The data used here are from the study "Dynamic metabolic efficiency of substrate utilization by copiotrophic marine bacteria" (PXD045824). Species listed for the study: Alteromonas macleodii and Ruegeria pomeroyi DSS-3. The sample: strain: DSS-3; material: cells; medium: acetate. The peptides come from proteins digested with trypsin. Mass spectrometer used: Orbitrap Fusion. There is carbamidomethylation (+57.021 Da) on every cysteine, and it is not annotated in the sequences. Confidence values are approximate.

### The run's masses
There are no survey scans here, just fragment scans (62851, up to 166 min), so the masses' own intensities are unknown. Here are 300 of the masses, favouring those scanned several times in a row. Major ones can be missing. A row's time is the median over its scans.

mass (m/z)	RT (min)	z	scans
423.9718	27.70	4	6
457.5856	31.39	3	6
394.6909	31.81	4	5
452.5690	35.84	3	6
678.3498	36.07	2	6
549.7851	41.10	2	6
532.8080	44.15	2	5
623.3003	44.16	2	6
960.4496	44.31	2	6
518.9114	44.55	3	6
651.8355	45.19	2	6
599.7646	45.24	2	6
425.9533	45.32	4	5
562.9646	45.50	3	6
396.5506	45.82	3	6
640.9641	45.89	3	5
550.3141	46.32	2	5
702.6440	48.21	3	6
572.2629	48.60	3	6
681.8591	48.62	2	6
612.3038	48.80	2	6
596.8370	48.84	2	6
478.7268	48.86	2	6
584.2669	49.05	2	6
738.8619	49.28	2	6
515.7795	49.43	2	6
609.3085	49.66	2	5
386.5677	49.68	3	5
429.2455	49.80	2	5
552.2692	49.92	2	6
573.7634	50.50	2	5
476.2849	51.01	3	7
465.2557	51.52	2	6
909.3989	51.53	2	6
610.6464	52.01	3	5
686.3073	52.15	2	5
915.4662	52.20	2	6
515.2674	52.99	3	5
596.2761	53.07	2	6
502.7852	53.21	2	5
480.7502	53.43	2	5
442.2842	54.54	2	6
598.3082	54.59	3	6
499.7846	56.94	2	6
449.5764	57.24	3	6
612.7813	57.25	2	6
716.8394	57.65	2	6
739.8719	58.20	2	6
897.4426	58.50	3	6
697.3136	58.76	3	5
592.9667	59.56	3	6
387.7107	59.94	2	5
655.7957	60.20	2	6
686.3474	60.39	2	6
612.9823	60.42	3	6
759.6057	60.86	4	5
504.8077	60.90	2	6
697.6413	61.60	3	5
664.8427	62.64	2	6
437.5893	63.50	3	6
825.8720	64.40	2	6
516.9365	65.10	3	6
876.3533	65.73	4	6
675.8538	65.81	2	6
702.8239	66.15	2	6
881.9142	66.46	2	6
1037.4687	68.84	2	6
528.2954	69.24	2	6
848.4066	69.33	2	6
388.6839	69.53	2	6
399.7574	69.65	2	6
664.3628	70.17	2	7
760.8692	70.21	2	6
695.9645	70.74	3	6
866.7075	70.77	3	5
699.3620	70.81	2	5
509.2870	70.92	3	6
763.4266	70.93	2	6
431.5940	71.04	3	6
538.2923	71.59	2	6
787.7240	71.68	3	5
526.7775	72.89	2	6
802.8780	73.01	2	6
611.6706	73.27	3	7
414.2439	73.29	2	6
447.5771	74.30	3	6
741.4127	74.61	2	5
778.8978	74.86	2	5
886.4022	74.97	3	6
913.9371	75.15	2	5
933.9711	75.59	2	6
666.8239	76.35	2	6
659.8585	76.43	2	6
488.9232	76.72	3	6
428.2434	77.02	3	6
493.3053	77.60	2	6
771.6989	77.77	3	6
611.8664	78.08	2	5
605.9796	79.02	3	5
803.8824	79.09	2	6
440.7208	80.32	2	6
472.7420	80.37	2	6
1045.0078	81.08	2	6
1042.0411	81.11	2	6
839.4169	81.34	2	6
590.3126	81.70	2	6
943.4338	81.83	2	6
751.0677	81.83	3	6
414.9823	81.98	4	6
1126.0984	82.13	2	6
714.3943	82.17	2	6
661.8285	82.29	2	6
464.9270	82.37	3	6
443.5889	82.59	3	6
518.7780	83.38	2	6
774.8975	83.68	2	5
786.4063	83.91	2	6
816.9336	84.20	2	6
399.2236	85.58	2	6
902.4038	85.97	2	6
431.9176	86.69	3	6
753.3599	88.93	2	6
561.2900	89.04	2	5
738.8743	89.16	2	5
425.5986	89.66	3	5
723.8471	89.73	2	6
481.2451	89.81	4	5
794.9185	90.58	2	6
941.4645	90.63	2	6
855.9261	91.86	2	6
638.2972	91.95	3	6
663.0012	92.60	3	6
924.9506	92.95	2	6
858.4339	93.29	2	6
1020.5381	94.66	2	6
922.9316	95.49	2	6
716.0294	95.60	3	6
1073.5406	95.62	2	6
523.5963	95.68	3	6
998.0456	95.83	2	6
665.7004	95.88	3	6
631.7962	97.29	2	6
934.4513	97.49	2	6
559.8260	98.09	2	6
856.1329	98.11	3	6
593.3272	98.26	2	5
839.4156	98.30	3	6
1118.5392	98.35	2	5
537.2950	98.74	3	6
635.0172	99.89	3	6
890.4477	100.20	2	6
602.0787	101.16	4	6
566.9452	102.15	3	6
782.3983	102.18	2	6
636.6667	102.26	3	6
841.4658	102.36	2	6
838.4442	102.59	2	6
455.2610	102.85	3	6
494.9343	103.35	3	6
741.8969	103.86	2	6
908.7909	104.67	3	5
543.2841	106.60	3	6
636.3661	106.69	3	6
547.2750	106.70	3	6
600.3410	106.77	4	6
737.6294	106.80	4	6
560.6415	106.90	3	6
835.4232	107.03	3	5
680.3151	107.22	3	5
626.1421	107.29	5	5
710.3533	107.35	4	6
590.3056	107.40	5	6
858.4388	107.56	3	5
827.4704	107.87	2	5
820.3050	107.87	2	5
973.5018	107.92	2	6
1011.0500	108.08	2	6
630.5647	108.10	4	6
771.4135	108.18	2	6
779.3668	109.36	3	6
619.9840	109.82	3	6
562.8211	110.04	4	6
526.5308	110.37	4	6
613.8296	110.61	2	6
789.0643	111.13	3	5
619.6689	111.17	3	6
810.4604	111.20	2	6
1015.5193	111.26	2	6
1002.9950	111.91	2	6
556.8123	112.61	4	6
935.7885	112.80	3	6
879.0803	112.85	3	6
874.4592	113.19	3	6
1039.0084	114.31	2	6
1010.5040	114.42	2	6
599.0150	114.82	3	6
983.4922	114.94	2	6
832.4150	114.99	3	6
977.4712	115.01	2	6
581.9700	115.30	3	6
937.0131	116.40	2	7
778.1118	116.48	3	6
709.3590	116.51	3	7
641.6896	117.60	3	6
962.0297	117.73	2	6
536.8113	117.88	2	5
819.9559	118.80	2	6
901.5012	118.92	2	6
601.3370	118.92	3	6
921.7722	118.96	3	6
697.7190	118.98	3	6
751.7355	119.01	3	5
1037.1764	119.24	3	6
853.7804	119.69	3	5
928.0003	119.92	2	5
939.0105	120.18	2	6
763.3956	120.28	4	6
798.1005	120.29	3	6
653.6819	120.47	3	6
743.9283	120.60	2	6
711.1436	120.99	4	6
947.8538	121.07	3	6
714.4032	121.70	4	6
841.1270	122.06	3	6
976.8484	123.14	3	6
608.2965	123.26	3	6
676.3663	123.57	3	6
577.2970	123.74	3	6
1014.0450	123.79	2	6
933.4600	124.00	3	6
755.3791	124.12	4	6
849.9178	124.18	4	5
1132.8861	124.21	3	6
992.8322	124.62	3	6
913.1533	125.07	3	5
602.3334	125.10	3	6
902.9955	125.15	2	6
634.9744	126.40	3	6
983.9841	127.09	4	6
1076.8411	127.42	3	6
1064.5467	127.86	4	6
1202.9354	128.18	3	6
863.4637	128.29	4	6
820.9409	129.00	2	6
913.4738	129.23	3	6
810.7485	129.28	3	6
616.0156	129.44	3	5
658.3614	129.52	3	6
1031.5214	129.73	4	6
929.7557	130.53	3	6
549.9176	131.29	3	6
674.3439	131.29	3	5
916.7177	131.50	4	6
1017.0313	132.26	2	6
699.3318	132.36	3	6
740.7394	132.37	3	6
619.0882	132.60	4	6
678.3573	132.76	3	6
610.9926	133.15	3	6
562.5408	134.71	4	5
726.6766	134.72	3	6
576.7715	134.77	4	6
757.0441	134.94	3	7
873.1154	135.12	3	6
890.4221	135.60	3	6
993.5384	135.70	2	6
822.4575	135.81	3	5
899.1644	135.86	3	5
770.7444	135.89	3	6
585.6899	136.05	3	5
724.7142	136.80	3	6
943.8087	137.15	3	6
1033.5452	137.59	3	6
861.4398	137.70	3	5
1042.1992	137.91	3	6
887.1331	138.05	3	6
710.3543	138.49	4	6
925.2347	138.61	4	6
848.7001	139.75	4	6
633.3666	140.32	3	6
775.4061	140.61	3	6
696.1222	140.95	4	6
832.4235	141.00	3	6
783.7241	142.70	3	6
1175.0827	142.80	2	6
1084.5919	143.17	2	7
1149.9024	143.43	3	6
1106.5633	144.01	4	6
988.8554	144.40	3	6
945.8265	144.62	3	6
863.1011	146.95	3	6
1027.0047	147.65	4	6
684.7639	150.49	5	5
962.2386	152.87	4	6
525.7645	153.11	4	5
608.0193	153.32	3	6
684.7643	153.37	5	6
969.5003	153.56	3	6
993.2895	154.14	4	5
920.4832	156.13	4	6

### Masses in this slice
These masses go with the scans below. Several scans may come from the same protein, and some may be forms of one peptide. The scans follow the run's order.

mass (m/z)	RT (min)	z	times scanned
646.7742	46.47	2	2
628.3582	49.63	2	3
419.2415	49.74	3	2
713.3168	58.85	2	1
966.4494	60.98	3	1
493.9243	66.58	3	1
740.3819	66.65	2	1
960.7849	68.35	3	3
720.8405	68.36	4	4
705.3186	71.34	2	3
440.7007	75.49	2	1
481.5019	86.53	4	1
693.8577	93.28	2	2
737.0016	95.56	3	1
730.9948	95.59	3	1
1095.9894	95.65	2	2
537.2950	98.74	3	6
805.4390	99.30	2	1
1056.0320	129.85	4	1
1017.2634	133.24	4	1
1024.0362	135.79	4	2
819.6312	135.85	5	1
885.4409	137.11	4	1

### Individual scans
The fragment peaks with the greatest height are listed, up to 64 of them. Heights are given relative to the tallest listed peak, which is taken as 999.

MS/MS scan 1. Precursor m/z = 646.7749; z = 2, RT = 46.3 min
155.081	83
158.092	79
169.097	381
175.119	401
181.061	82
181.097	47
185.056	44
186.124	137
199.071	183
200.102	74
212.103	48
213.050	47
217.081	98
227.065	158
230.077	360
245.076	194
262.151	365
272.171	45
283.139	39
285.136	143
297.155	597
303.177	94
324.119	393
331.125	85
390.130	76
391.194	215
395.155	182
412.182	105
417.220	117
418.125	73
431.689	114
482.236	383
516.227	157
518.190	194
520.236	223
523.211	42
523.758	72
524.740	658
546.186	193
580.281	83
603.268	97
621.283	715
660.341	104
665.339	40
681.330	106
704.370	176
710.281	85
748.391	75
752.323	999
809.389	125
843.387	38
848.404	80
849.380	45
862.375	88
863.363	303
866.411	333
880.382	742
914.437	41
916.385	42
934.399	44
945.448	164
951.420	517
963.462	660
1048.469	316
Sequences that fit:
  EDPAQMTEESR, 99%
Source protein: 3-isopropylmalate dehydratase large subunit (leuC, Q5LX06)
Identified fragments: 752.323 [y6], 880.382 [y7], 621.283 [y5], 524.740 [y9^2+], 297.155 [internal PAQ], 951.420 [y8], 175.119 [y1], 324.119 [b3-H2O], 169.097 [internal PA], 262.151 [y2], 1048.469 [y9], 863.363 [y7-NH3], 520.236 [y4], 391.194 [y3], 245.076 [b2], 395.155 [b4-H2O], 227.065 [b2-H2O], 516.227 [y9-NH3^2+], 431.689 [y7-H2O^2+], 412.182 [internal DPAQ], 217.081 [a2], 603.268 [y5-H2O], 862.375 [y7-H2O], 158.092 [y1-NH3], 200.102 [internal AQ], 934.399 [y8-NH3], 523.211 [b5-H2O]

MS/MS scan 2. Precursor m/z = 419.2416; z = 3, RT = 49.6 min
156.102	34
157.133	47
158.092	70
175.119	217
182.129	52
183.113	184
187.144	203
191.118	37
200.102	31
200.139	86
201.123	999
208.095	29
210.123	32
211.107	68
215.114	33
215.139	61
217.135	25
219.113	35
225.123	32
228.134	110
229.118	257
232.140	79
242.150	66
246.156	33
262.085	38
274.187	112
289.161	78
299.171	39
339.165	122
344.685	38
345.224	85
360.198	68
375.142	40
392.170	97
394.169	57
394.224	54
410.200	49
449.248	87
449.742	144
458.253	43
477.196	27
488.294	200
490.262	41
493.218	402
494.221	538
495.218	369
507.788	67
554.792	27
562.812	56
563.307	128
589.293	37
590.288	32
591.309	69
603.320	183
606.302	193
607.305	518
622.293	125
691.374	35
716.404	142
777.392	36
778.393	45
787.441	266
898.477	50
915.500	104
Sequences that fit:
  IQVQALDKNAR, 99%
Source protein: 3-isopropylmalate dehydratase large subunit (leuC, Q5LX06)
Identified fragments: 787.441 [y7], 175.119 [y1], 488.294 [y4], 603.320 [y5], 449.742 [y8-NH3^2+], 716.404 [y6], 563.307 [y10-NH3^2+], 915.500 [y8], 449.248 [y8-H2O^2+], 158.092 [y1-NH3], 360.198 [y3], 507.788 [y9^2+], 242.150 [b2], 562.812 [y10-H2O^2+], 394.224 [y7^2+], 898.477 [y8-NH3], 458.253 [y8^2+], 299.171 [internal VQA], 246.156 [y2], 225.123 [b2-NH3]

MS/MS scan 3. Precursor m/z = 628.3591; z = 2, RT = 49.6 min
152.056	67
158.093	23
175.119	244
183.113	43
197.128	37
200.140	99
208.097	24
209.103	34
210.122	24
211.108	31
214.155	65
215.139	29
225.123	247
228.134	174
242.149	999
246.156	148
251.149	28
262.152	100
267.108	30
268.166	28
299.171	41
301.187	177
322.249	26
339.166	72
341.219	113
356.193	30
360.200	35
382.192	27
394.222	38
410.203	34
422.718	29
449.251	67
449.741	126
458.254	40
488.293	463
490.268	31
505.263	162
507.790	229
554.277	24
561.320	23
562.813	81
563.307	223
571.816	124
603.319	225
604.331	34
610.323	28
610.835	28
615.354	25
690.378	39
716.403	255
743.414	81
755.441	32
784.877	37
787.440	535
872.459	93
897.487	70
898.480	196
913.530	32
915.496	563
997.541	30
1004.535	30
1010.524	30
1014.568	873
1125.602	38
The same neutral mass as scan 2, at another charge and at about the same time. The peaks in common include that scan's y4, y5, y6, y7, y7^2+, y8, y8^2+ and y9^2+.
Sequences that fit:
  IQVQALDKNAR, 99%
Source protein: 3-isopropylmalate dehydratase large subunit (leuC, Q5LX06)
Identified fragments: 242.149 [b2], 1014.568 [y9], 915.496 [y8], 787.440 [y7], 488.293 [y4], 716.403 [y6], 225.123 [b2-NH3], 175.119 [y1], 507.790 [y9^2+], 603.319 [y5], 563.307 [y10-NH3^2+], 898.480 [y8-NH3], 228.134 [internal QV], 246.156 [y2], 449.741 [y8-NH3^2+], 571.816 [y10^2+], 341.219 [b3], 200.140 [internal QV-CO], 562.813 [y10-H2O^2+], 897.487 [y8-H2O], 449.251 [y8-H2O^2+], 214.155 [a2], 299.171 [internal VQA], 458.254 [y8^2+], 1125.602 [y10-NH3], 394.222 [y7^2+], 360.200 [y3], 356.193 [internal QVQ], 997.541 [y9-NH3], 158.093 [y1-NH3]
Probable co-eluting peptide: MIHEQNGVLGR/2 at m/z 627.32, with 382.192 [b3], 615.354 [y6], 743.414 [y7], 872.459 [y8]

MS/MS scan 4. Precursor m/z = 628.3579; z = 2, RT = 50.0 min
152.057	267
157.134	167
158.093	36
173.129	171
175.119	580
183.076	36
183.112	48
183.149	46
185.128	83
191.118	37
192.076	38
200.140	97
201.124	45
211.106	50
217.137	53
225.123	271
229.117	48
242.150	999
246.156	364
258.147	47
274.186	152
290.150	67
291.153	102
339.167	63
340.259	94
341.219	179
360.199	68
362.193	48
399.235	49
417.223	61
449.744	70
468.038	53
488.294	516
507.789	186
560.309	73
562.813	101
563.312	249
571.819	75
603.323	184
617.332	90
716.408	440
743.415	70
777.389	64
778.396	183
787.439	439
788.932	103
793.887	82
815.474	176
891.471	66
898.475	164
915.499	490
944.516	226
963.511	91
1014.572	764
The same neutral mass as scan 2, in a different charge state and at about the same time. Shared peaks include scan 2's y2, y3, y4, y5, y6, y7, y8 and y9^2+.
Sequences that fit:
  IQVQALDKNAR, 99%
Source protein: 3-isopropylmalate dehydratase large subunit (leuC, Q5LX06)
Identified fragments: 242.150 [b2], 1014.572 [y9], 175.119 [y1], 488.294 [y4], 915.499 [y8], 716.408 [y6], 787.439 [y7], 246.156 [y2], 225.123 [b2-NH3], 563.312 [y10-NH3^2+], 507.789 [y9^2+], 603.323 [y5], 341.219 [b3], 157.134 [internal AL-CO], 898.475 [y8-NH3], 562.813 [y10-H2O^2+], 185.128 [internal AL], 571.819 [y10^2+], 449.744 [y8-NH3^2+], 360.199 [y3], 229.117 [internal LD], 201.124 [internal LD-CO], 158.093 [y1-NH3]

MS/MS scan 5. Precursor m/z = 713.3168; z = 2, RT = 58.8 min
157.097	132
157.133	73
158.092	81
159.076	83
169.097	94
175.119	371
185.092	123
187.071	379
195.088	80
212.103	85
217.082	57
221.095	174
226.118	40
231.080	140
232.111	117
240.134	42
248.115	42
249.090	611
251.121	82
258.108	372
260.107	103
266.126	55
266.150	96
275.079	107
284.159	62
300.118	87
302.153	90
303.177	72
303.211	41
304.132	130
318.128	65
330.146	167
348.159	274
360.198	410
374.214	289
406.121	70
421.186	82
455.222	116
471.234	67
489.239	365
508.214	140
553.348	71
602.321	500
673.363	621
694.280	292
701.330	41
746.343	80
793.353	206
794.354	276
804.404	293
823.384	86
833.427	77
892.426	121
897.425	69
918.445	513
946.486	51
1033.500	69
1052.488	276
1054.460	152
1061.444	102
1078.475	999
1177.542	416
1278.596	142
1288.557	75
Sequences that fit:
  M(+15.99)TVCNMAIEGGAR, 99%
Source protein: 3-isopropylmalate dehydratase large subunit (leuC, Q5LX06)
Identified fragments: 1078.475 [y10], 673.363 [y7], 249.090 [b2], 918.445 [y9], 602.321 [y6], 1177.542 [y11], 360.198 [y4], 175.119 [y1], 489.239 [y5], 804.404 [y8], 348.159 [b3], 221.095 [a2], 330.146 [b3-H2O], 1278.596 [y12], 231.080 [b2-H2O], 185.092 [b2-CH4SO], 232.111 [internal VC-CO], 275.079 [internal CN], 260.107 [internal VC], 1061.444 [y10-NH3], 158.092 [y1-NH3], 303.177 [y3], 406.121 [internal CNM], 471.234 [y5-H2O], 284.159 [b3-CH4SO]
Probable co-eluting peptide: GEALCVVGESGCGK/2 at m/z 711.82, with 187.071 [b2], 258.108 [b3], 421.186 [y4], 508.214 [y5], 694.280 [y7], 793.353 [y8]

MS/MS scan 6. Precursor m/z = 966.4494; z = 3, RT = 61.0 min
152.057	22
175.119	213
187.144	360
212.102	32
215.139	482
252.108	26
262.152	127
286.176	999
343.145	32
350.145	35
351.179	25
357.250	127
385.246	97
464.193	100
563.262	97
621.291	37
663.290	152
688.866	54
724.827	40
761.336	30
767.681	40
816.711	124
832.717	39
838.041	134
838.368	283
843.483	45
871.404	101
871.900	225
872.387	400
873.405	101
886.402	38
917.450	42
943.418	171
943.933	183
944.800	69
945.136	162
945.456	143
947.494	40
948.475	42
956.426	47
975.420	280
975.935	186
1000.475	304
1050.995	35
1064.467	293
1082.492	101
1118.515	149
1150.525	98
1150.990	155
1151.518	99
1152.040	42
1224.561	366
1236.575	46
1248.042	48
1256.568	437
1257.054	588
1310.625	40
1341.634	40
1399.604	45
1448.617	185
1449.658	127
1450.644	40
Compared with scan 1, this peptide measures about 1604.79 Da heavier. The peaks in common include that scan's y1, y2 and y5.
Sequences that fit:
  TIAVPDHN(+0.98)VPTTEGREDPAQM(+15.99)TEESR, 65%
  TIAVPDHNVPTTEGREDPAQM(+15.99)TEESR isolated at M+1, 25%
Deamidation and a 13C precursor both add about 1 Da.
Source protein: 3-isopropylmalate dehydratase large subunit (leuC, Q5LX06)
Identified fragments (first sequence): 286.176 [b3], 1257.054 [y22^2+], 215.139 [b2], 187.144 [a2], 1000.475 [y9-CH4SO], 1064.467 [y9], 975.420 [y17^2+], 175.119 [y1], 1150.990 [y20^2+], 357.250 [a4], 262.152 [y2], 1082.492 [y19^2+], 385.246 [b4], 1248.042 [y22-H2O^2+], 948.475 [b9], 917.450 [b17^2+], 621.291 [y5], 350.145 [internal PDH], 761.336 [y13^2+], 252.108 [y4-NH3^2+]

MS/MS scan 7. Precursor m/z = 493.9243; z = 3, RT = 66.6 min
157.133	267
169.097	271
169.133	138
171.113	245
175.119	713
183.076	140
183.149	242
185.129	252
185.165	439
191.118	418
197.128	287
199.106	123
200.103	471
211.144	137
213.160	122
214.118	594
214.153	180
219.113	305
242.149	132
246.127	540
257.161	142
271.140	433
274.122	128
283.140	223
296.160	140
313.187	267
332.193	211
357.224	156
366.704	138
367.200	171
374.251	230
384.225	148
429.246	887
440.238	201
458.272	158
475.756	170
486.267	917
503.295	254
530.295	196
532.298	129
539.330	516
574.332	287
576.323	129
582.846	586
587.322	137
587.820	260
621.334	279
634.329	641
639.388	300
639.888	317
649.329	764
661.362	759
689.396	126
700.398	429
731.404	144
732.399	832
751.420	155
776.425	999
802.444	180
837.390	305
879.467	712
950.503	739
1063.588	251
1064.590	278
Sequences that fit:
  RSIEYMGLTPGQK, 99%
Source protein: 3-isopropylmalate dehydratase large subunit (leuC, Q5LX06)
Identified fragments: 486.267 [b4], 429.246 [y4], 649.329 [b5], 700.398 [y7], 837.390 [b7], 621.334 [a5], 313.187 [y6-H2O^2+], 332.193 [y3], 530.295 [y5], 458.272 [a4], 357.224 [b3], 257.161 [y2-H2O]

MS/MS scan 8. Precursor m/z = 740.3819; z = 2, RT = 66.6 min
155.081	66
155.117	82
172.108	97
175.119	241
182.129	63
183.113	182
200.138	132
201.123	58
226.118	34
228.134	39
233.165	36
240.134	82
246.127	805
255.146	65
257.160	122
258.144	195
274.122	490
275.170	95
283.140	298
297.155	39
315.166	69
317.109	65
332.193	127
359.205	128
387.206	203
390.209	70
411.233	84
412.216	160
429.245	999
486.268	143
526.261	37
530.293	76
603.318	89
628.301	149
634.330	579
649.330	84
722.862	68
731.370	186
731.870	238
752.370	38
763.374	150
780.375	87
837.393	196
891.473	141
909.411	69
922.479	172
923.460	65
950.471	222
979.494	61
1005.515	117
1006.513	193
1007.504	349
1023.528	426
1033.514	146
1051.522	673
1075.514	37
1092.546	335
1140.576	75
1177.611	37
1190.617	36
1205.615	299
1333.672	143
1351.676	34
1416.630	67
The same neutral mass as scan 7, at another charge and at about the same time. Shared peaks include that scan's b4, b5, b7, y3, y4 and y5.
Sequences that fit:
  RSIEYMGLTPGQK, 99%
Source protein: 3-isopropylmalate dehydratase large subunit (leuC, Q5LX06)
Identified fragments: 429.245 [y4], 1051.522 [b9], 1023.528 [a9], 283.140 [internal PGQ], 731.870 [parent-NH3^2+], 950.471 [b8], 837.393 [b7], 258.144 [y2-NH3], 731.370 [parent-H2O^2+], 922.479 [a8], 412.216 [y4-NH3], 1033.514 [b9-H2O], 486.268 [b4], 1333.672 [b12], 332.193 [y3], 257.160 [y2-H2O], 275.170 [y2], 780.375 [b6], 649.330 [b5], 411.233 [y4-H2O], 530.293 [y5], 315.166 [y3-NH3], 526.261 [b9^2+]

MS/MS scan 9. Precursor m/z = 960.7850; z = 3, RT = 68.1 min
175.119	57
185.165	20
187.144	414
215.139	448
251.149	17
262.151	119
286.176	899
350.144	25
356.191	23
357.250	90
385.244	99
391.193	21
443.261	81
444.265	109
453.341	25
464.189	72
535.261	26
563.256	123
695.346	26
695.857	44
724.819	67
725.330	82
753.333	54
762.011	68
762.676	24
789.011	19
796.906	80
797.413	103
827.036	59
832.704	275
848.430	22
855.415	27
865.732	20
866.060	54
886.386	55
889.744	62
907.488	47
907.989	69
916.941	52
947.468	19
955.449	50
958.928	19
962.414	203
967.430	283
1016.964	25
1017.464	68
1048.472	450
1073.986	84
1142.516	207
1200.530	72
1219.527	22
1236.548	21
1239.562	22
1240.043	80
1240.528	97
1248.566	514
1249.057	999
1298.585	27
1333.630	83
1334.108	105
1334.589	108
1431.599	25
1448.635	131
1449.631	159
Against scan 1, this peptide measures about 1587.80 Da heavier. The peaks in common include that scan's y1, y2, y3 and y9.
Sequences that fit:
  TIAVPDHNVPTTEGREDPAQMTEESR, 99%
Source protein: 3-isopropylmalate dehydratase large subunit (leuC, Q5LX06)
Identified fragments: 1249.057 [y22^2+ iso1], 286.176 [b3], 1248.566 [y22^2+], 1048.472 [y9], 215.139 [b2], 187.144 [a2], 967.430 [y17^2+], 1142.516 [y20^2+], 1449.631 [y12 iso1], 1448.635 [y12], 563.256 [internal PDHNV], 262.151 [y2], 385.244 [b4], 357.250 [a4], 1073.986 [y19^2+], 1240.043 [y22-NH3^2+], 464.189 [internal PDHN], 724.819 [y12^2+], 175.119 [y1], 866.060 [y23^3+ iso1], 753.333 [y13^2+], 916.941 [b17^2+], 1016.964 [y18^2+], 350.144 [internal PDH], 848.430 [b8], 391.193 [y3], 865.732 [y23^3+]

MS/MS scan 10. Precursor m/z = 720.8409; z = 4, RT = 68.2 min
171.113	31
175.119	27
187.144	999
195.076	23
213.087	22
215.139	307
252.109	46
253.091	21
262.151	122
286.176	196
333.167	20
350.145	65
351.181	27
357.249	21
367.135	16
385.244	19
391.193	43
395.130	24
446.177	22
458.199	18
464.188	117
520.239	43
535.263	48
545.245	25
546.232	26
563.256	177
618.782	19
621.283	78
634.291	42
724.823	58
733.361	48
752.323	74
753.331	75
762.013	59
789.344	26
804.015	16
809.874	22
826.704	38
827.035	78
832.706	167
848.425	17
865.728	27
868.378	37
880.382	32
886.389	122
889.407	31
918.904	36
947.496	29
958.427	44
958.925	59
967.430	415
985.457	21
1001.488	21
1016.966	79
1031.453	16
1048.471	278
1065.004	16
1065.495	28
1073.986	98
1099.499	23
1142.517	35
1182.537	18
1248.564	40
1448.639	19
The same neutral mass as scan 9, at another charge and at about the same time. Shared peaks include that scan's y12^2+, y13^2+, y17^2+, y18^2+, y19^2+, y20^2+, y22^2+ and y23^3+.
Sequences that fit:
  TIAVPDHNVPTTEGREDPAQMTEESR, 99%
Source protein: 3-isopropylmalate dehydratase large subunit (leuC, Q5LX06)
Identified fragments: 187.144 [a2], 967.430 [y17^2+], 215.139 [b2], 1048.471 [y9], 286.176 [b3], 563.256 [internal PDHNV], 832.706 [y22^3+], 262.151 [y2], 464.188 [internal PDHN], 1073.986 [y19^2+], 1016.966 [y18^2+], 621.283 [y5], 753.331 [y13^2+], 752.323 [y6], 350.145 [internal PDH], 958.925 [y17-NH3^2+], 762.013 [y20^3+], 724.823 [y12^2+], 252.109 [y4-NH3^2+], 958.427 [y17-H2O^2+], 520.239 [y4], 391.193 [y3], 1248.564 [y22^2+], 868.378 [y15^2+], 918.904 [y16^2+], 1142.517 [y20^2+], 880.382 [y7], 889.407 [y24^3+], 171.113 [internal AV], 947.496 [b9], 175.119 [y1], 865.728 [y23^3+], 213.087 [internal PD], 357.249 [a4], 253.091 [internal DH], 1448.639 [y12], 385.244 [b4], 458.199 [internal GRED], 848.425 [b8], 1031.453 [y9-NH3], 367.135 [internal DHN]

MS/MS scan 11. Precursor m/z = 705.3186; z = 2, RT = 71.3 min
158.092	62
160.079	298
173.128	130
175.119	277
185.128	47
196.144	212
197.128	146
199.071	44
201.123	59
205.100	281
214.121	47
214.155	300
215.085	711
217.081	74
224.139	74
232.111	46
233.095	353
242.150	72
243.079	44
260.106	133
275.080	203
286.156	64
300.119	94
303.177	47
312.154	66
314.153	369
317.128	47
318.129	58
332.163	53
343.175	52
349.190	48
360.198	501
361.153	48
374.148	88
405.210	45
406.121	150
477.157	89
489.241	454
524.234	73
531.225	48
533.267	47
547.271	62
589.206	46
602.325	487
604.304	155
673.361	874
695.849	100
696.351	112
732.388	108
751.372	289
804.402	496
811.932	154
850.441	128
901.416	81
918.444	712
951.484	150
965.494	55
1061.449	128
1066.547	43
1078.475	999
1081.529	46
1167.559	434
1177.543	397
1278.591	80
Relative to scan 5, the neutral mass is about 16.00 Da lighter. The peaks in common include scan 5's y5, y6, y7, y8, y9, y10, y11 and y12. Moved by the same mass: that scan's b2 to 233.095, b3 to 332.163.
Sequences that fit:
  MTVCNMAIEGGAR, 99%
Source protein: 3-isopropylmalate dehydratase large subunit (leuC, Q5LX06)
Identified fragments: 1078.475 [y10], 673.361 [y7], 918.444 [y9], 215.085 [b2-H2O], 360.198 [y4], 804.402 [y8], 602.325 [y6], 489.241 [y5], 1177.543 [y11], 314.153 [b3-H2O], 233.095 [b2], 205.100 [a2], 175.119 [y1], 275.080 [internal CN], 406.121 [internal CNM], 260.106 [internal VC], 173.128 [internal TV-CO], 1061.449 [y10-NH3], 477.157 [internal CNMA], 374.148 [internal VCN], 901.416 [y9-NH3], 1278.591 [y12], 158.092 [y1-NH3], 201.123 [internal TV], 332.163 [b3], 343.175 [y4-NH3], 531.225 [y10-NH3^2+], 361.153 [internal TVC], 185.128 [internal AI], 303.177 [y3], 317.128 [internal NMA], 232.111 [internal VC-CO], 589.206 [b5-NH3]

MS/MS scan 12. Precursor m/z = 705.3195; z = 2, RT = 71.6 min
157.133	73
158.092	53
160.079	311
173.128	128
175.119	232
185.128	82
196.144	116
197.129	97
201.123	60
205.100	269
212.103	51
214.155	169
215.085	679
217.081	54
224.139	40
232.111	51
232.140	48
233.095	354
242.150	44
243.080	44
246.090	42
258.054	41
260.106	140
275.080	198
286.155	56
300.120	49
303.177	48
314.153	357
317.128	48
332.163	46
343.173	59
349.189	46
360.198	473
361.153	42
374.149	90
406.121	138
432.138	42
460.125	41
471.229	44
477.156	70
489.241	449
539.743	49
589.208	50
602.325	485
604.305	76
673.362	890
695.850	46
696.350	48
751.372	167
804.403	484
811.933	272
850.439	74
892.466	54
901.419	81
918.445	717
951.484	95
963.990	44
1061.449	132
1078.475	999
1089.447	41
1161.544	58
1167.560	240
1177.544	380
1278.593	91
The same precursor as scan 11 and at about the same time. The peaks in common include scan 11's y5, y6, y7, y8, y9, y10, y11 and y12.
Sequences that fit:
  MTVCNMAIEGGAR, 99%
Source protein: 3-isopropylmalate dehydratase large subunit (leuC, Q5LX06)
Identified fragments: 1078.475 [y10], 673.362 [y7], 918.445 [y9], 215.085 [b2-H2O], 602.325 [y6], 804.403 [y8], 360.198 [y4], 489.241 [y5], 1177.544 [y11], 314.153 [b3-H2O], 233.095 [b2], 205.100 [a2], 175.119 [y1], 275.080 [internal CN], 260.106 [internal VC], 406.121 [internal CNM], 1061.449 [y10-NH3], 173.128 [internal TV-CO], 1278.593 [y12], 374.149 [internal VCN], 185.128 [internal AI], 901.419 [y9-NH3], 157.133 [internal AI-CO], 477.156 [internal CNMA], 201.123 [internal TV], 343.173 [y4-NH3], 158.092 [y1-NH3], 232.111 [internal VC-CO], 589.208 [b5-NH3], 539.743 [y10^2+], 317.128 [internal NMA], 303.177 [y3], 332.163 [b3], 471.229 [y5-H2O], 246.090 [internal NM], 361.153 [internal TVC], 1089.447 [b10-H2O]

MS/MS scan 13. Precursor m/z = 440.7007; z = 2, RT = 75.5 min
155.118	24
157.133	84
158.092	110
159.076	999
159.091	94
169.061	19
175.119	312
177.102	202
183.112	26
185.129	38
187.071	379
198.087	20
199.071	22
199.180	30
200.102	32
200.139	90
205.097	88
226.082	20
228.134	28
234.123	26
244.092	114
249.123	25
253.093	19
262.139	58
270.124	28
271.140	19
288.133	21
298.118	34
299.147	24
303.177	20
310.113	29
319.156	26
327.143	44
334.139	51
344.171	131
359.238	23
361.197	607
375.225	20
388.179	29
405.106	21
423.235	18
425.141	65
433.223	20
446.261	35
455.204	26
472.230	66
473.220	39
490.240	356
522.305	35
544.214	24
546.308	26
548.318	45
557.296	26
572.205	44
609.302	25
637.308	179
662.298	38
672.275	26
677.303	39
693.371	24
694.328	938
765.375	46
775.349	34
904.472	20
Sequences that fit:
  DAGFEWR, 99%
Source protein: 3-isopropylmalate dehydratase large subunit (leuC, Q5LX06)
Identified fragments: 159.076 [a2], 694.328 [y5], 361.197 [y2], 187.071 [b2], 490.240 [y3], 175.119 [y1], 177.102 [internal GF-CO], 637.308 [y4], 344.171 [y2-NH3], 244.092 [b3], 158.092 [y1-NH3], 159.091 [W immonium], 205.097 [internal GF], 472.230 [y3-H2O], 334.139 [internal GFE], 677.303 [y5-NH3], 319.156 [y4^2+], 226.082 [b3-H2O], 169.061 [b2-H2O]

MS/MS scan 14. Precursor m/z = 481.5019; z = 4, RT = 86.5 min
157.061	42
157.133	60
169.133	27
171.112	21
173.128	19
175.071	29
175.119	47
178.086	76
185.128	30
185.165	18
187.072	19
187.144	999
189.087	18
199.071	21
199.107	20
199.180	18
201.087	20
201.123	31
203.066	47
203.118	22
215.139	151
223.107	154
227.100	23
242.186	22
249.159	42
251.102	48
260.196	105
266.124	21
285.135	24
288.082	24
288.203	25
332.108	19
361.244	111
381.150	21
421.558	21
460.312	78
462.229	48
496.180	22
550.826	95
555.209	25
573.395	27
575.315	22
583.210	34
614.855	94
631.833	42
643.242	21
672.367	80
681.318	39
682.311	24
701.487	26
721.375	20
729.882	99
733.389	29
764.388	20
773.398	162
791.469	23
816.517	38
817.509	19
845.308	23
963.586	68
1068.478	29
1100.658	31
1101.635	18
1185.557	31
Sequences that fit:
  TLYSDDGAHFDKIVTLK, 99%
Source protein: 3-isopropylmalate dehydratase large subunit (leuC, Q5LX06)
Identified fragments: 187.144 [a2], 773.398 [y14^2+], 223.107 [internal YS-CO], 215.139 [b2], 361.244 [y3], 260.196 [y2], 729.882 [y13^2+], 550.826 [y9^2+], 614.855 [y11^2+], 672.367 [y12^2+], 460.312 [y4], 963.586 [y8], 251.102 [internal YS], 203.066 [internal SD], 816.517 [y7], 201.123 [internal VT], 175.071 [internal SD-CO], 573.395 [y5], 701.487 [y6], 285.135 [internal HF], 288.082 [internal DDG], 242.186 [y2-H2O], 266.124 [internal GAH], 381.150 [internal DGAH], 764.388 [y14-H2O^2+], 721.375 [y13-NH3^2+], 173.128 [internal VT-CO]

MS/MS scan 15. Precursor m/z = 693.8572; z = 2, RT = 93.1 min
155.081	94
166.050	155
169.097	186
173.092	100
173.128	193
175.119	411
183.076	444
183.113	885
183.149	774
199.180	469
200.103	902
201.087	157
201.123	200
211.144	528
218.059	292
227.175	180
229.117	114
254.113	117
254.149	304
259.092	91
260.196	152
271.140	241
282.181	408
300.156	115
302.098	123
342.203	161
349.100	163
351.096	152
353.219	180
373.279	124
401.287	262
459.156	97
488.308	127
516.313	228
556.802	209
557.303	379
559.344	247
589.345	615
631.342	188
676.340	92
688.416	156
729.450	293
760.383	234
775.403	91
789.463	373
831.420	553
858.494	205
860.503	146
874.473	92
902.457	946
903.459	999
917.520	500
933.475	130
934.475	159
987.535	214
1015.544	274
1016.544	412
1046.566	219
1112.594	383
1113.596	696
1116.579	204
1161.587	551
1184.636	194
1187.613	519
Sequences that fit:
  AQAEEEGIADILK, 99%
Source protein: 3-isopropylmalate dehydratase large subunit (leuC, Q5LX06)
Identified fragments: 200.103 [b2], 1187.613 [y11], 183.076 [b2-NH3], 729.450 [y7], 559.344 [y5], 271.140 [b3], 987.535 [y9], 858.494 [y8], 1116.579 [y10], 260.196 [y2], 488.308 [y4], 373.279 [y3], 254.113 [b3-NH3]
Probable co-eluting peptide: VTAPLAAEDDLLR/2 at m/z 692.38, with 175.119 [y1], 201.123 [b2], 401.287 [y3], 516.313 [y4], 631.342 [y5], 760.383 [y6], 831.420 [y7], 902.457 [y8], 1015.544 [y9], 1112.594 [y10]

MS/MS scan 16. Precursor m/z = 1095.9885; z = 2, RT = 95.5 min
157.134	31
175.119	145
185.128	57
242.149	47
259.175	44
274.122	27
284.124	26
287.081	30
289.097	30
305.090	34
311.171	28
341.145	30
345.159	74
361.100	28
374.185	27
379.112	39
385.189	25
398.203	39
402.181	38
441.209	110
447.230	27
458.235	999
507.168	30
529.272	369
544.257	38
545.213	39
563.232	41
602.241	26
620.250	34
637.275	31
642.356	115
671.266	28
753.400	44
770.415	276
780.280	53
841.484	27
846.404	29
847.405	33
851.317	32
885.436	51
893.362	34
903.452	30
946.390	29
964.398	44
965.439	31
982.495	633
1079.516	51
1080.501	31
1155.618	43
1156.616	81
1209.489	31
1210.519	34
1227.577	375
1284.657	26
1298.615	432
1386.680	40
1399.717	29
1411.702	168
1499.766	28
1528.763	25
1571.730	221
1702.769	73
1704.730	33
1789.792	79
Sequences that fit:
  LAGCSMCLAMNPDQLAPGER, 99%
Source protein: 3-isopropylmalate dehydratase large subunit (leuC, Q5LX06)
Identified fragments: 458.235 [y4], 982.495 [y9], 1298.615 [y12], 1227.577 [y11], 529.272 [y5], 770.415 [y7], 1571.730 [y14], 1411.702 [y13], 175.119 [y1], 642.356 [y6], 441.209 [y4-NH3], 1789.792 [y16], 345.159 [internal CLA], 1702.769 [y15], 185.128 [b2], 780.280 [b7], 885.436 [y8], 1079.516 [y10-NH3], 242.149 [b3], 964.398 [b9], 379.112 [internal CSM], 402.181 [b4], 305.090 [internal GCS], 893.362 [b8], 620.250 [b6], 1209.489 [b11], 157.134 [a2], 341.145 [internal PDQ], 289.097 [internal AGC], 287.081 [internal GCS-H2O], 946.390 [b9-H2O], 361.100 [internal CSM-H2O], 374.185 [a4], 274.122 [internal CL], 284.124 [internal PGE], 602.241 [b6-H2O]

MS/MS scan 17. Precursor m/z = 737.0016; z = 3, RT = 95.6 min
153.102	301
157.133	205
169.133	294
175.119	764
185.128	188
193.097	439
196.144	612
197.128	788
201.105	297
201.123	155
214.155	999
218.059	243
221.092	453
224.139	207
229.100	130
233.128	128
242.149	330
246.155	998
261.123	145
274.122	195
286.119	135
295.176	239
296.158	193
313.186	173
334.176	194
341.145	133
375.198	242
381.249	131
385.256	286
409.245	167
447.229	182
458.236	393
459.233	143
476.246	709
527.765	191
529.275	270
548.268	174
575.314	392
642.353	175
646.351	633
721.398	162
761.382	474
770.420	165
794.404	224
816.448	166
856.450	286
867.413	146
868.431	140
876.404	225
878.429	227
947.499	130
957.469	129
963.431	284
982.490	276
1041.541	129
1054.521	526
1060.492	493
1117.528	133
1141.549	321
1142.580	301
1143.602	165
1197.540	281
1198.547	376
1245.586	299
Sequences that fit:
  LAGCSMCLAM(+15.99)NPDQLAPGER isolated at M+2, 60%
  LAGCSM(+15.99)CLAMNPDQLAPGER isolated at M+2, 25%
Same sequence; the site is what is uncertain.
Source protein: 3-isopropylmalate dehydratase large subunit (leuC, Q5LX06)
Identified fragments (first sequence): 214.155 [a3], 175.119 [y1], 458.236 [y4], 242.149 [b3], 982.490 [y9], 529.275 [y5], 224.139 [b3-H2O], 157.133 [a2], 185.128 [b2], 642.353 [y6], 313.186 [internal QLA], 770.420 [y7], 868.431 [y8-NH3], 341.145 [internal PDQ]

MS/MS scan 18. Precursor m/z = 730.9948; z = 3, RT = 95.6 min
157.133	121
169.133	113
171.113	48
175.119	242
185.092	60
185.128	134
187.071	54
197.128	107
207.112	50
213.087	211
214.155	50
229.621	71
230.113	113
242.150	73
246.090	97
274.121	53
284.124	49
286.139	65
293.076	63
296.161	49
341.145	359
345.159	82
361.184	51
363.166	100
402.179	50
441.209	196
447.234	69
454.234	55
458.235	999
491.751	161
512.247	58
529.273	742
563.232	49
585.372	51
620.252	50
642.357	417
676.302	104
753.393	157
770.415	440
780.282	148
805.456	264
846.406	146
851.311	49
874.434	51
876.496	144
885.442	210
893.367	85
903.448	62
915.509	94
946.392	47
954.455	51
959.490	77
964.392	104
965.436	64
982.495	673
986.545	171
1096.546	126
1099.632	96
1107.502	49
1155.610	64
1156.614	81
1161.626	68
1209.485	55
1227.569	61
The same neutral mass as scan 16, in a different charge state and at about the same time. Shared peaks include scan 16's y1, y4, y5, y6, y7, y8, y9 and y11.
Sequences that fit:
  LAGCSMCLAMNPDQLAPGER, 99%
Source protein: 3-isopropylmalate dehydratase large subunit (leuC, Q5LX06)
Identified fragments: 458.235 [y4], 529.273 [y5], 982.495 [y9], 770.415 [y7], 642.357 [y6], 341.145 [internal PDQ], 175.119 [y1], 213.087 [internal PD], 885.442 [y8], 441.209 [y4-NH3], 491.751 [y9^2+], 753.393 [y7-NH3], 780.282 [b7], 185.128 [b2], 1096.546 [y10], 157.133 [a2], 246.090 [internal MN], 893.367 [b8], 345.159 [internal CLA], 242.150 [b3], 229.621 [y4^2+], 1227.569 [y11], 185.092 [internal PD-CO], 512.247 [y5-NH3], 1209.485 [b11], 187.071 [internal GE], 274.121 [internal CL], 361.184 [y3], 620.252 [b6], 402.179 [b4], 214.155 [a3], 284.124 [internal PGE], 946.392 [b9-H2O]

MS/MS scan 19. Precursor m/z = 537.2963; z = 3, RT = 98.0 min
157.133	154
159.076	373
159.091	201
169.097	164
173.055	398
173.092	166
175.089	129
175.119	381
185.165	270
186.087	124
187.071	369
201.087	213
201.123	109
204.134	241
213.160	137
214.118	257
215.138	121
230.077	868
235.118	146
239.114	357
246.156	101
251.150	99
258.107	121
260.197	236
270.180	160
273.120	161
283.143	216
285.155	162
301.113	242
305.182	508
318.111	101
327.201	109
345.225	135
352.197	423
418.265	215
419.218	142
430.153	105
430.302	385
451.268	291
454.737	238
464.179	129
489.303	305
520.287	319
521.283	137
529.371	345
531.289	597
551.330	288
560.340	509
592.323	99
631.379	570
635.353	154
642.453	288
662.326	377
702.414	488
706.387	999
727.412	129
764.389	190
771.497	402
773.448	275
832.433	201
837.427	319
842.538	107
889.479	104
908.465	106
Sequences that fit:
  THLVSPAMAAAAALTGK, 99%
Source protein: 3-isopropylmalate dehydratase large subunit (leuC, Q5LX06)
Identified fragments: 706.387 [b7], 531.289 [parent-H2O^3+], 631.379 [y7], 560.340 [y6], 305.182 [y3], 702.414 [y8], 352.197 [b3], 159.076 [internal TG], 239.114 [b2], 520.287 [b5-H2O], 837.427 [b8], 489.303 [y5], 451.268 [b4], 773.448 [y9], 185.165 [internal LV-CO], 214.118 [internal AAA], 204.134 [y2], 454.737 [b9^2+], 418.265 [y4], 169.097 [internal PA], 285.155 [internal AAAA], 635.353 [b6], 419.218 [b8^2+], 213.160 [internal LV], 215.138 [internal LT], 327.201 [internal AAAL], 201.123 [y4-NH3^2+], 908.465 [b9], 251.150 [internal HL]

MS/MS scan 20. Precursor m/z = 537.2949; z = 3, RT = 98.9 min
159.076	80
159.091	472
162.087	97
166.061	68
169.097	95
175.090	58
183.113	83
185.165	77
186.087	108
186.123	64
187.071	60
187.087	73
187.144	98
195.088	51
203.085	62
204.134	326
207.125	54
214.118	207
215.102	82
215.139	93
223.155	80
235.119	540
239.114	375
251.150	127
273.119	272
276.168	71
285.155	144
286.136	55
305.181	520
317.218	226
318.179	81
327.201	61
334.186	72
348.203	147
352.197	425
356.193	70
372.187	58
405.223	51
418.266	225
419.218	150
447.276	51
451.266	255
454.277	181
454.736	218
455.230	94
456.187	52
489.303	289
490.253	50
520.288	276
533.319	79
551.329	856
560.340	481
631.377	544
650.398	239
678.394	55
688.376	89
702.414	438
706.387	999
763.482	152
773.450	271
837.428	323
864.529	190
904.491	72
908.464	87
The same precursor as scan 19. Recurring here: that scan's y2, y3, y4, y5, y6, y7, y8 and y9.
Sequences that fit:
  THLVSPAMAAAAALTGK, 99%
Source protein: 3-isopropylmalate dehydratase large subunit (leuC, Q5LX06)
Identified fragments: 706.387 [b7], 631.377 [y7], 305.181 [y3], 560.340 [y6], 702.414 [y8], 352.197 [b3], 239.114 [b2], 204.134 [y2], 837.428 [b8], 489.303 [y5], 520.288 [b5-H2O], 773.450 [y9], 451.266 [b4], 418.266 [y4], 454.736 [b9^2+], 214.118 [internal AAA], 419.218 [b8^2+], 285.155 [internal AAAA], 251.150 [internal HL], 187.144 [internal LT-CO], 169.097 [internal PA], 215.139 [internal LT], 688.376 [b7-H2O], 908.464 [b9], 318.179 [b6^2+], 159.076 [internal TG], 223.155 [internal HL-CO], 904.491 [y10], 334.186 [b3-H2O], 186.123 [y2-H2O], 203.085 [internal AM], 327.201 [internal AAAL], 175.090 [internal AM-CO], 678.394 [a7], 490.253 [b10^2+]

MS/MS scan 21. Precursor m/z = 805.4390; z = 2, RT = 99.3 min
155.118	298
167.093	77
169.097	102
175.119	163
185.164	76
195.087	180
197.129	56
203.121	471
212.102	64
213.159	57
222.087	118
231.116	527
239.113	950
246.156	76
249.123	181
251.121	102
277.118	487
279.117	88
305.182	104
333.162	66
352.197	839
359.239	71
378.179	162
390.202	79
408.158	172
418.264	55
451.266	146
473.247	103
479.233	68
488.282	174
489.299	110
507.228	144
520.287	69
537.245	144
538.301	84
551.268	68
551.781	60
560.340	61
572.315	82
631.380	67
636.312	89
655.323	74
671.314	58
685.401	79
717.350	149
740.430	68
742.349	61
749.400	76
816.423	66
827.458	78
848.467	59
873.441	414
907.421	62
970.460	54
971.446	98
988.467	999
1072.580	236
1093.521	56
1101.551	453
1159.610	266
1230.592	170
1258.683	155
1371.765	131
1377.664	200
Same neutral mass as scan 20, in a different charge state and at about the same time. Shared peaks include that scan's b2, b3, b4, y3, y4, y5, y6 and y7.
Sequences that fit:
  THLVSPAMAAAAALTGK, 99%
Source protein: 3-isopropylmalate dehydratase large subunit (leuC, Q5LX06)
Identified fragments: 239.113 [b2], 352.197 [b3], 1159.610 [y13], 1072.580 [y12], 1258.683 [y14], 451.266 [b4], 1371.765 [y15], 489.299 [y5], 305.182 [y3], 538.301 [b5], 520.287 [b5-H2O], 631.380 [y7], 560.340 [y6], 418.264 [y4]

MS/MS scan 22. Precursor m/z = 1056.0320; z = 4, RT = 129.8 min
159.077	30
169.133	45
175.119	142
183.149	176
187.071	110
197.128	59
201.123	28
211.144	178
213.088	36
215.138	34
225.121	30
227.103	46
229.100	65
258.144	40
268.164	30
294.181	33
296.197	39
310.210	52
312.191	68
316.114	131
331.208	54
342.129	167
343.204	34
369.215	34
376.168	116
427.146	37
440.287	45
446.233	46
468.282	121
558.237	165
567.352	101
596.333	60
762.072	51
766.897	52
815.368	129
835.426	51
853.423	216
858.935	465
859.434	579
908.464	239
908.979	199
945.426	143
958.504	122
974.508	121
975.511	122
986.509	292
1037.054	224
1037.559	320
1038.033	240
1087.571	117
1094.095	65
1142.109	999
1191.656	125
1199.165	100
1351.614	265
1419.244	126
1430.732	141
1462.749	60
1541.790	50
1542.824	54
Sequences that fit:
  GEEIEPVVTWGTSPEDVLPITGVVPSPEDFTGGKVEAARR, 90%
Source protein: 3-isopropylmalate dehydratase large subunit (leuC, Q5LX06)
Identified fragments: 1142.109 [y22^2+], 859.434 [y16^2+ iso1], 858.935 [y16^2+], 986.509 [y19^2+], 908.464 [y17^2+], 853.423 [b8], 211.144 [internal LP], 183.149 [internal LP-CO], 342.129 [internal PED], 558.237 [b5], 175.119 [y1], 316.114 [b3], 1191.656 [y11], 468.282 [internal PITGV], 187.071 [b2], 567.352 [internal PITGVV], 312.191 [internal PIT], 596.333 [y11^2+], 197.128 [internal PV], 310.210 [internal VLP], 766.897 [y14^2+], 835.426 [b8-H2O], 227.103 [internal EP], 169.133 [internal PV-CO], 258.144 [internal TGV], 296.197 [internal PVV], 215.138 [internal IT], 369.215 [internal PITG], 294.181 [internal PIT-H2O], 159.077 [a2], 201.123 [internal VT]

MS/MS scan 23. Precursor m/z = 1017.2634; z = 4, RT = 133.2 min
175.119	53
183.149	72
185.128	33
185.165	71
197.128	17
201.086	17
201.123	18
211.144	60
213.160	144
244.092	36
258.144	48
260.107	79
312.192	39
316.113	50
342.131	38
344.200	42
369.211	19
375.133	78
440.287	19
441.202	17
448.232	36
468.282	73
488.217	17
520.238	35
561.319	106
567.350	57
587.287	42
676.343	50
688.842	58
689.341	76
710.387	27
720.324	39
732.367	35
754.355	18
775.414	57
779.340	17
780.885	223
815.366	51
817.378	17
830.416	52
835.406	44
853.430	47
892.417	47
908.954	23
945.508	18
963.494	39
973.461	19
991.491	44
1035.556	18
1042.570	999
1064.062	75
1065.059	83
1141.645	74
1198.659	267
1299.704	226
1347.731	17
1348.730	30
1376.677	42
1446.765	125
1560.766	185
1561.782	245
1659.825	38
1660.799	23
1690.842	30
Sequences that fit:
  GEEIEPVVTWGTSPEDVLPITGVVPSPEDFTGGKVEAAR isolated at M+1, 90%
Source protein: 3-isopropylmalate dehydratase large subunit (leuC, Q5LX06)
Identified fragments: 1561.782 [y15 iso1], 780.885 [y15^2+], 1560.766 [y15], 689.341 [y13^2+ iso1], 1064.062 [y21^2+], 688.842 [y13^2+], 175.119 [y1], 830.416 [y16^2+], 316.113 [b3], 853.430 [b8], 835.406 [b8-H2O], 1376.677 [y13], 1659.825 [y16], 732.367 [y14^2+], 1035.556 [y10], 754.355 [b7]

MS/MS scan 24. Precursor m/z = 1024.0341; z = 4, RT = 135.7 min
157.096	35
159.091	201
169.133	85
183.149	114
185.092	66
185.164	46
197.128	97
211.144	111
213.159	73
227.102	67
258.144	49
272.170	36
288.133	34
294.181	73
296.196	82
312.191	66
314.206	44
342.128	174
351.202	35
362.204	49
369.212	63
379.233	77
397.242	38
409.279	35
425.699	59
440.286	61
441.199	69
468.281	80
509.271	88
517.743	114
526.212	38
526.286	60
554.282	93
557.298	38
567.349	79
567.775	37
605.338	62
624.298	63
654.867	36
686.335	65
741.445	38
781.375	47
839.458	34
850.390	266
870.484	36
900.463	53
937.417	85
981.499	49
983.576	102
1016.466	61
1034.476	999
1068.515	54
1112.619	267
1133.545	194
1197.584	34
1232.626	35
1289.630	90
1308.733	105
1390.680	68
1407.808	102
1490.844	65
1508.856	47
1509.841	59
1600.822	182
Sequences that fit:
  IVTLKGEEIEPVVTWGTSPEDVLPITGVVPSPEDFTGGK, 99%
Source protein: 3-isopropylmalate dehydratase large subunit (leuC, Q5LX06)
Identified fragments: 1034.476 [y10], 1112.619 [b10], 850.390 [y8], 159.091 [W immonium], 1133.545 [y11], 1600.822 [y16], 342.128 [internal PED], 183.149 [internal LP-CO], 517.743 [y10^2+], 211.144 [internal LP], 1308.733 [b12], 1407.808 [b13], 983.576 [b9], 197.128 [internal PV], 554.282 [internal PEDVL], 1289.630 [y13], 509.271 [y5], 169.133 [internal PV-CO], 937.417 [y9], 296.196 [b3-H2O], 468.281 [internal PITGV], 567.349 [internal PITGVV], 213.159 [b2], 294.181 [internal PIT-H2O], 441.199 [internal PEDV], 1390.680 [y14], 227.102 [internal EP], 312.191 [internal PIT], 185.092 [internal SP], 1490.844 [b14-H2O], 624.298 [y6], 369.212 [internal PITG], 605.338 [b11^2+], 1016.466 [y10-H2O], 425.699 [y8^2+], 362.204 [y4], 258.144 [internal TGV], 1508.856 [b14], 185.164 [a2], 314.206 [b3], 526.212 [internal PSPED], 741.445 [b7], 397.242 [internal PVVT], 654.867 [b12^2+], 870.484 [b8], 157.096 [internal GV], 1232.626 [y12], 409.279 [b4-H2O], 839.458 [b15-NH3^2+], 288.133 [internal TW]

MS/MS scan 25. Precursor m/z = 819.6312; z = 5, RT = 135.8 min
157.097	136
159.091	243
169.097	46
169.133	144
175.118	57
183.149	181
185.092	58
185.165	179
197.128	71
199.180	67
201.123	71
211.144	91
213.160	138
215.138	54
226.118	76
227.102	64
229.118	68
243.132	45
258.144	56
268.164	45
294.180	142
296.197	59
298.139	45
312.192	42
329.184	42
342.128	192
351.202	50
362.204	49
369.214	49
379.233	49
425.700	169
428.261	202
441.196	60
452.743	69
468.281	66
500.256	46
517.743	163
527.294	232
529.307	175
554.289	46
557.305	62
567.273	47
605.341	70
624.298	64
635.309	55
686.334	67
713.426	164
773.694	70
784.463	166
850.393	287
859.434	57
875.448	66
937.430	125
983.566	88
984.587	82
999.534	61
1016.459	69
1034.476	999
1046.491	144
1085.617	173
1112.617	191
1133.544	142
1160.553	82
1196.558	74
Sequences that fit:
  IVTLKGEEIEPVVTWGTSPEDVLPITGVVPSPEDFTGGK isolated at M+1, 90%
Source protein: 3-isopropylmalate dehydratase large subunit (leuC, Q5LX06)
Identified fragments: 1034.476 [y10], 850.393 [y8], 159.091 [W immonium], 342.128 [internal PED], 1112.617 [b10], 183.149 [internal LP-CO], 185.165 [a2], 425.700 [y8^2+], 517.743 [y10^2+], 169.133 [internal PV-CO], 294.180 [internal PIT-H2O], 1133.544 [y11], 213.160 [b2], 157.097 [internal GV], 937.430 [y9], 211.144 [internal LP], 983.566 [b9], 201.123 [internal VT], 197.128 [internal PV], 605.341 [b11^2+], 1016.459 [y10-H2O], 468.281 [internal PITGV], 227.102 [internal EP], 624.298 [y6], 441.196 [internal PEDV], 296.197 [b3-H2O], 185.092 [internal SP], 258.144 [internal TGV], 215.138 [internal TL], 369.214 [internal PITG], 362.204 [y4], 567.273 [y11^2+], 243.132 [internal EI], 312.192 [internal PIT]

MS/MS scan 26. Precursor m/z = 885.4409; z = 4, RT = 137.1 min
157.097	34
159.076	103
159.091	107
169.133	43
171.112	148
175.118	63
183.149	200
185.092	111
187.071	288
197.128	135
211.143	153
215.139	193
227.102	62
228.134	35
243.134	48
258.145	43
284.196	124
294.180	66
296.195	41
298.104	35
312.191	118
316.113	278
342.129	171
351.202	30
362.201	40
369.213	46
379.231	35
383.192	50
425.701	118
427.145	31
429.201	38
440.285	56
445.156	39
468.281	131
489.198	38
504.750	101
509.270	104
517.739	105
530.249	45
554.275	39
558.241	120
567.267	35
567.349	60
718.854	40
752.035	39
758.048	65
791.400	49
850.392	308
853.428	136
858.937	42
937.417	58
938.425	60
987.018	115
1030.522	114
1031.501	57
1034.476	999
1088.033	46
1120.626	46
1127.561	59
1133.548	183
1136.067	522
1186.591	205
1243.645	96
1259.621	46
Against scan 24, the neutral mass is about 554.37 Da lighter. The peaks in common include that scan's y4, y5, y8, y8^2+, y9, y10, y10^2+ and y11. Moved by the same mass: that scan's b7 to 187.071 (b2 here), b8 to 316.113 (b3 here), b9 to 429.201 (b4 here), b10 to 558.241 (b5 here), b13 to 853.428 (b8 here).
Sequences that fit:
  GEEIEPVVTWGTSPEDVLPITGVVPSPEDFTGGK, 90%
Source protein: 3-isopropylmalate dehydratase large subunit (leuC, Q5LX06)
Identified fragments: 1034.476 [y10], 850.392 [y8], 187.071 [b2], 316.113 [b3], 183.149 [internal LP-CO], 215.139 [internal IT], 1133.548 [y11], 342.129 [internal PED], 211.143 [internal LP], 853.428 [b8], 197.128 [internal PV], 468.281 [internal PITGV], 558.241 [b5], 312.191 [internal PIT], 425.701 [y8^2+], 185.092 [internal SP], 159.091 [W immonium], 517.739 [y10^2+], 509.270 [y5], 159.076 [a2], 294.180 [internal PIT-H2O], 227.102 [internal EP], 567.349 [internal PITGVV], 938.425 [y9 iso1], 937.417 [y9], 243.134 [internal EI], 369.213 [internal PITG], 258.145 [internal TGV], 169.133 [internal PV-CO], 296.195 [internal PVV], 362.201 [y4], 429.201 [b4], 489.198 [internal PEDF], 298.104 [b3-H2O], 567.267 [y11^2+], 157.097 [internal GV]

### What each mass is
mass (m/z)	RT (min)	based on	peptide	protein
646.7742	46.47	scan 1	EDPAQMTEESR	leuC
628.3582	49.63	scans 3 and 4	IQVQALDKNAR	leuC
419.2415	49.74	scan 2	IQVQALDKNAR	leuC
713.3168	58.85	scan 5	M(+15.99)TVCNMAIEGGAR	leuC
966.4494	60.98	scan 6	TIAVPDHN(+0.98)VPTTEGREDPAQM(+15.99)TEESR (uncertain)	leuC
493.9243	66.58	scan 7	RSIEYMGLTPGQK	leuC
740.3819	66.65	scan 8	RSIEYMGLTPGQK	leuC
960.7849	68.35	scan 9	TIAVPDHNVPTTEGREDPAQMTEESR	leuC
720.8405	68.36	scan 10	TIAVPDHNVPTTEGREDPAQMTEESR	leuC
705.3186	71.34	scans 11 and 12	MTVCNMAIEGGAR	leuC
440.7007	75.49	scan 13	DAGFEWR	leuC
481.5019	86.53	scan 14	TLYSDDGAHFDKIVTLK	leuC
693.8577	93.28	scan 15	AQAEEEGIADILK	leuC
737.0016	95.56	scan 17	LAGCSMCLAM(+15.99)NPDQLAPGER isolated at M+2 (site uncertain)	leuC
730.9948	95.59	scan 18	LAGCSMCLAMNPDQLAPGER	leuC
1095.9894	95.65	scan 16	LAGCSMCLAMNPDQLAPGER	leuC
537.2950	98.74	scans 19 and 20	THLVSPAMAAAAALTGK	leuC
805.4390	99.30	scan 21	THLVSPAMAAAAALTGK	leuC
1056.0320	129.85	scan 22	GEEIEPVVTWGTSPEDVLPITGVVPSPEDFTGGKVEAARR	leuC
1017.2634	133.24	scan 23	GEEIEPVVTWGTSPEDVLPITGVVPSPEDFTGGKVEAAR isolated at M+1	leuC
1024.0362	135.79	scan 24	IVTLKGEEIEPVVTWGTSPEDVLPITGVVPSPEDFTGGK	leuC
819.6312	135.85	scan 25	IVTLKGEEIEPVVTWGTSPEDVLPITGVVPSPEDFTGGK isolated at M+1	leuC
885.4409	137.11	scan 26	GEEIEPVVTWGTSPEDVLPITGVVPSPEDFTGGK	leuC

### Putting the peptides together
- Scans 1, 2, 3, 4, 5, 6, 7, 8, 9, 10, 11, 12, 13, 14, 15, 16, 17, 18, 19, 20, 21, 22, 23, 24, 25 and 26: 14 peptides of 3-isopropylmalate dehydratase large subunit (leuC, Q5LX06). These scans cover residues 58-94, 220-232, 267-335, 386-425 and 444-460 of its 468 residues.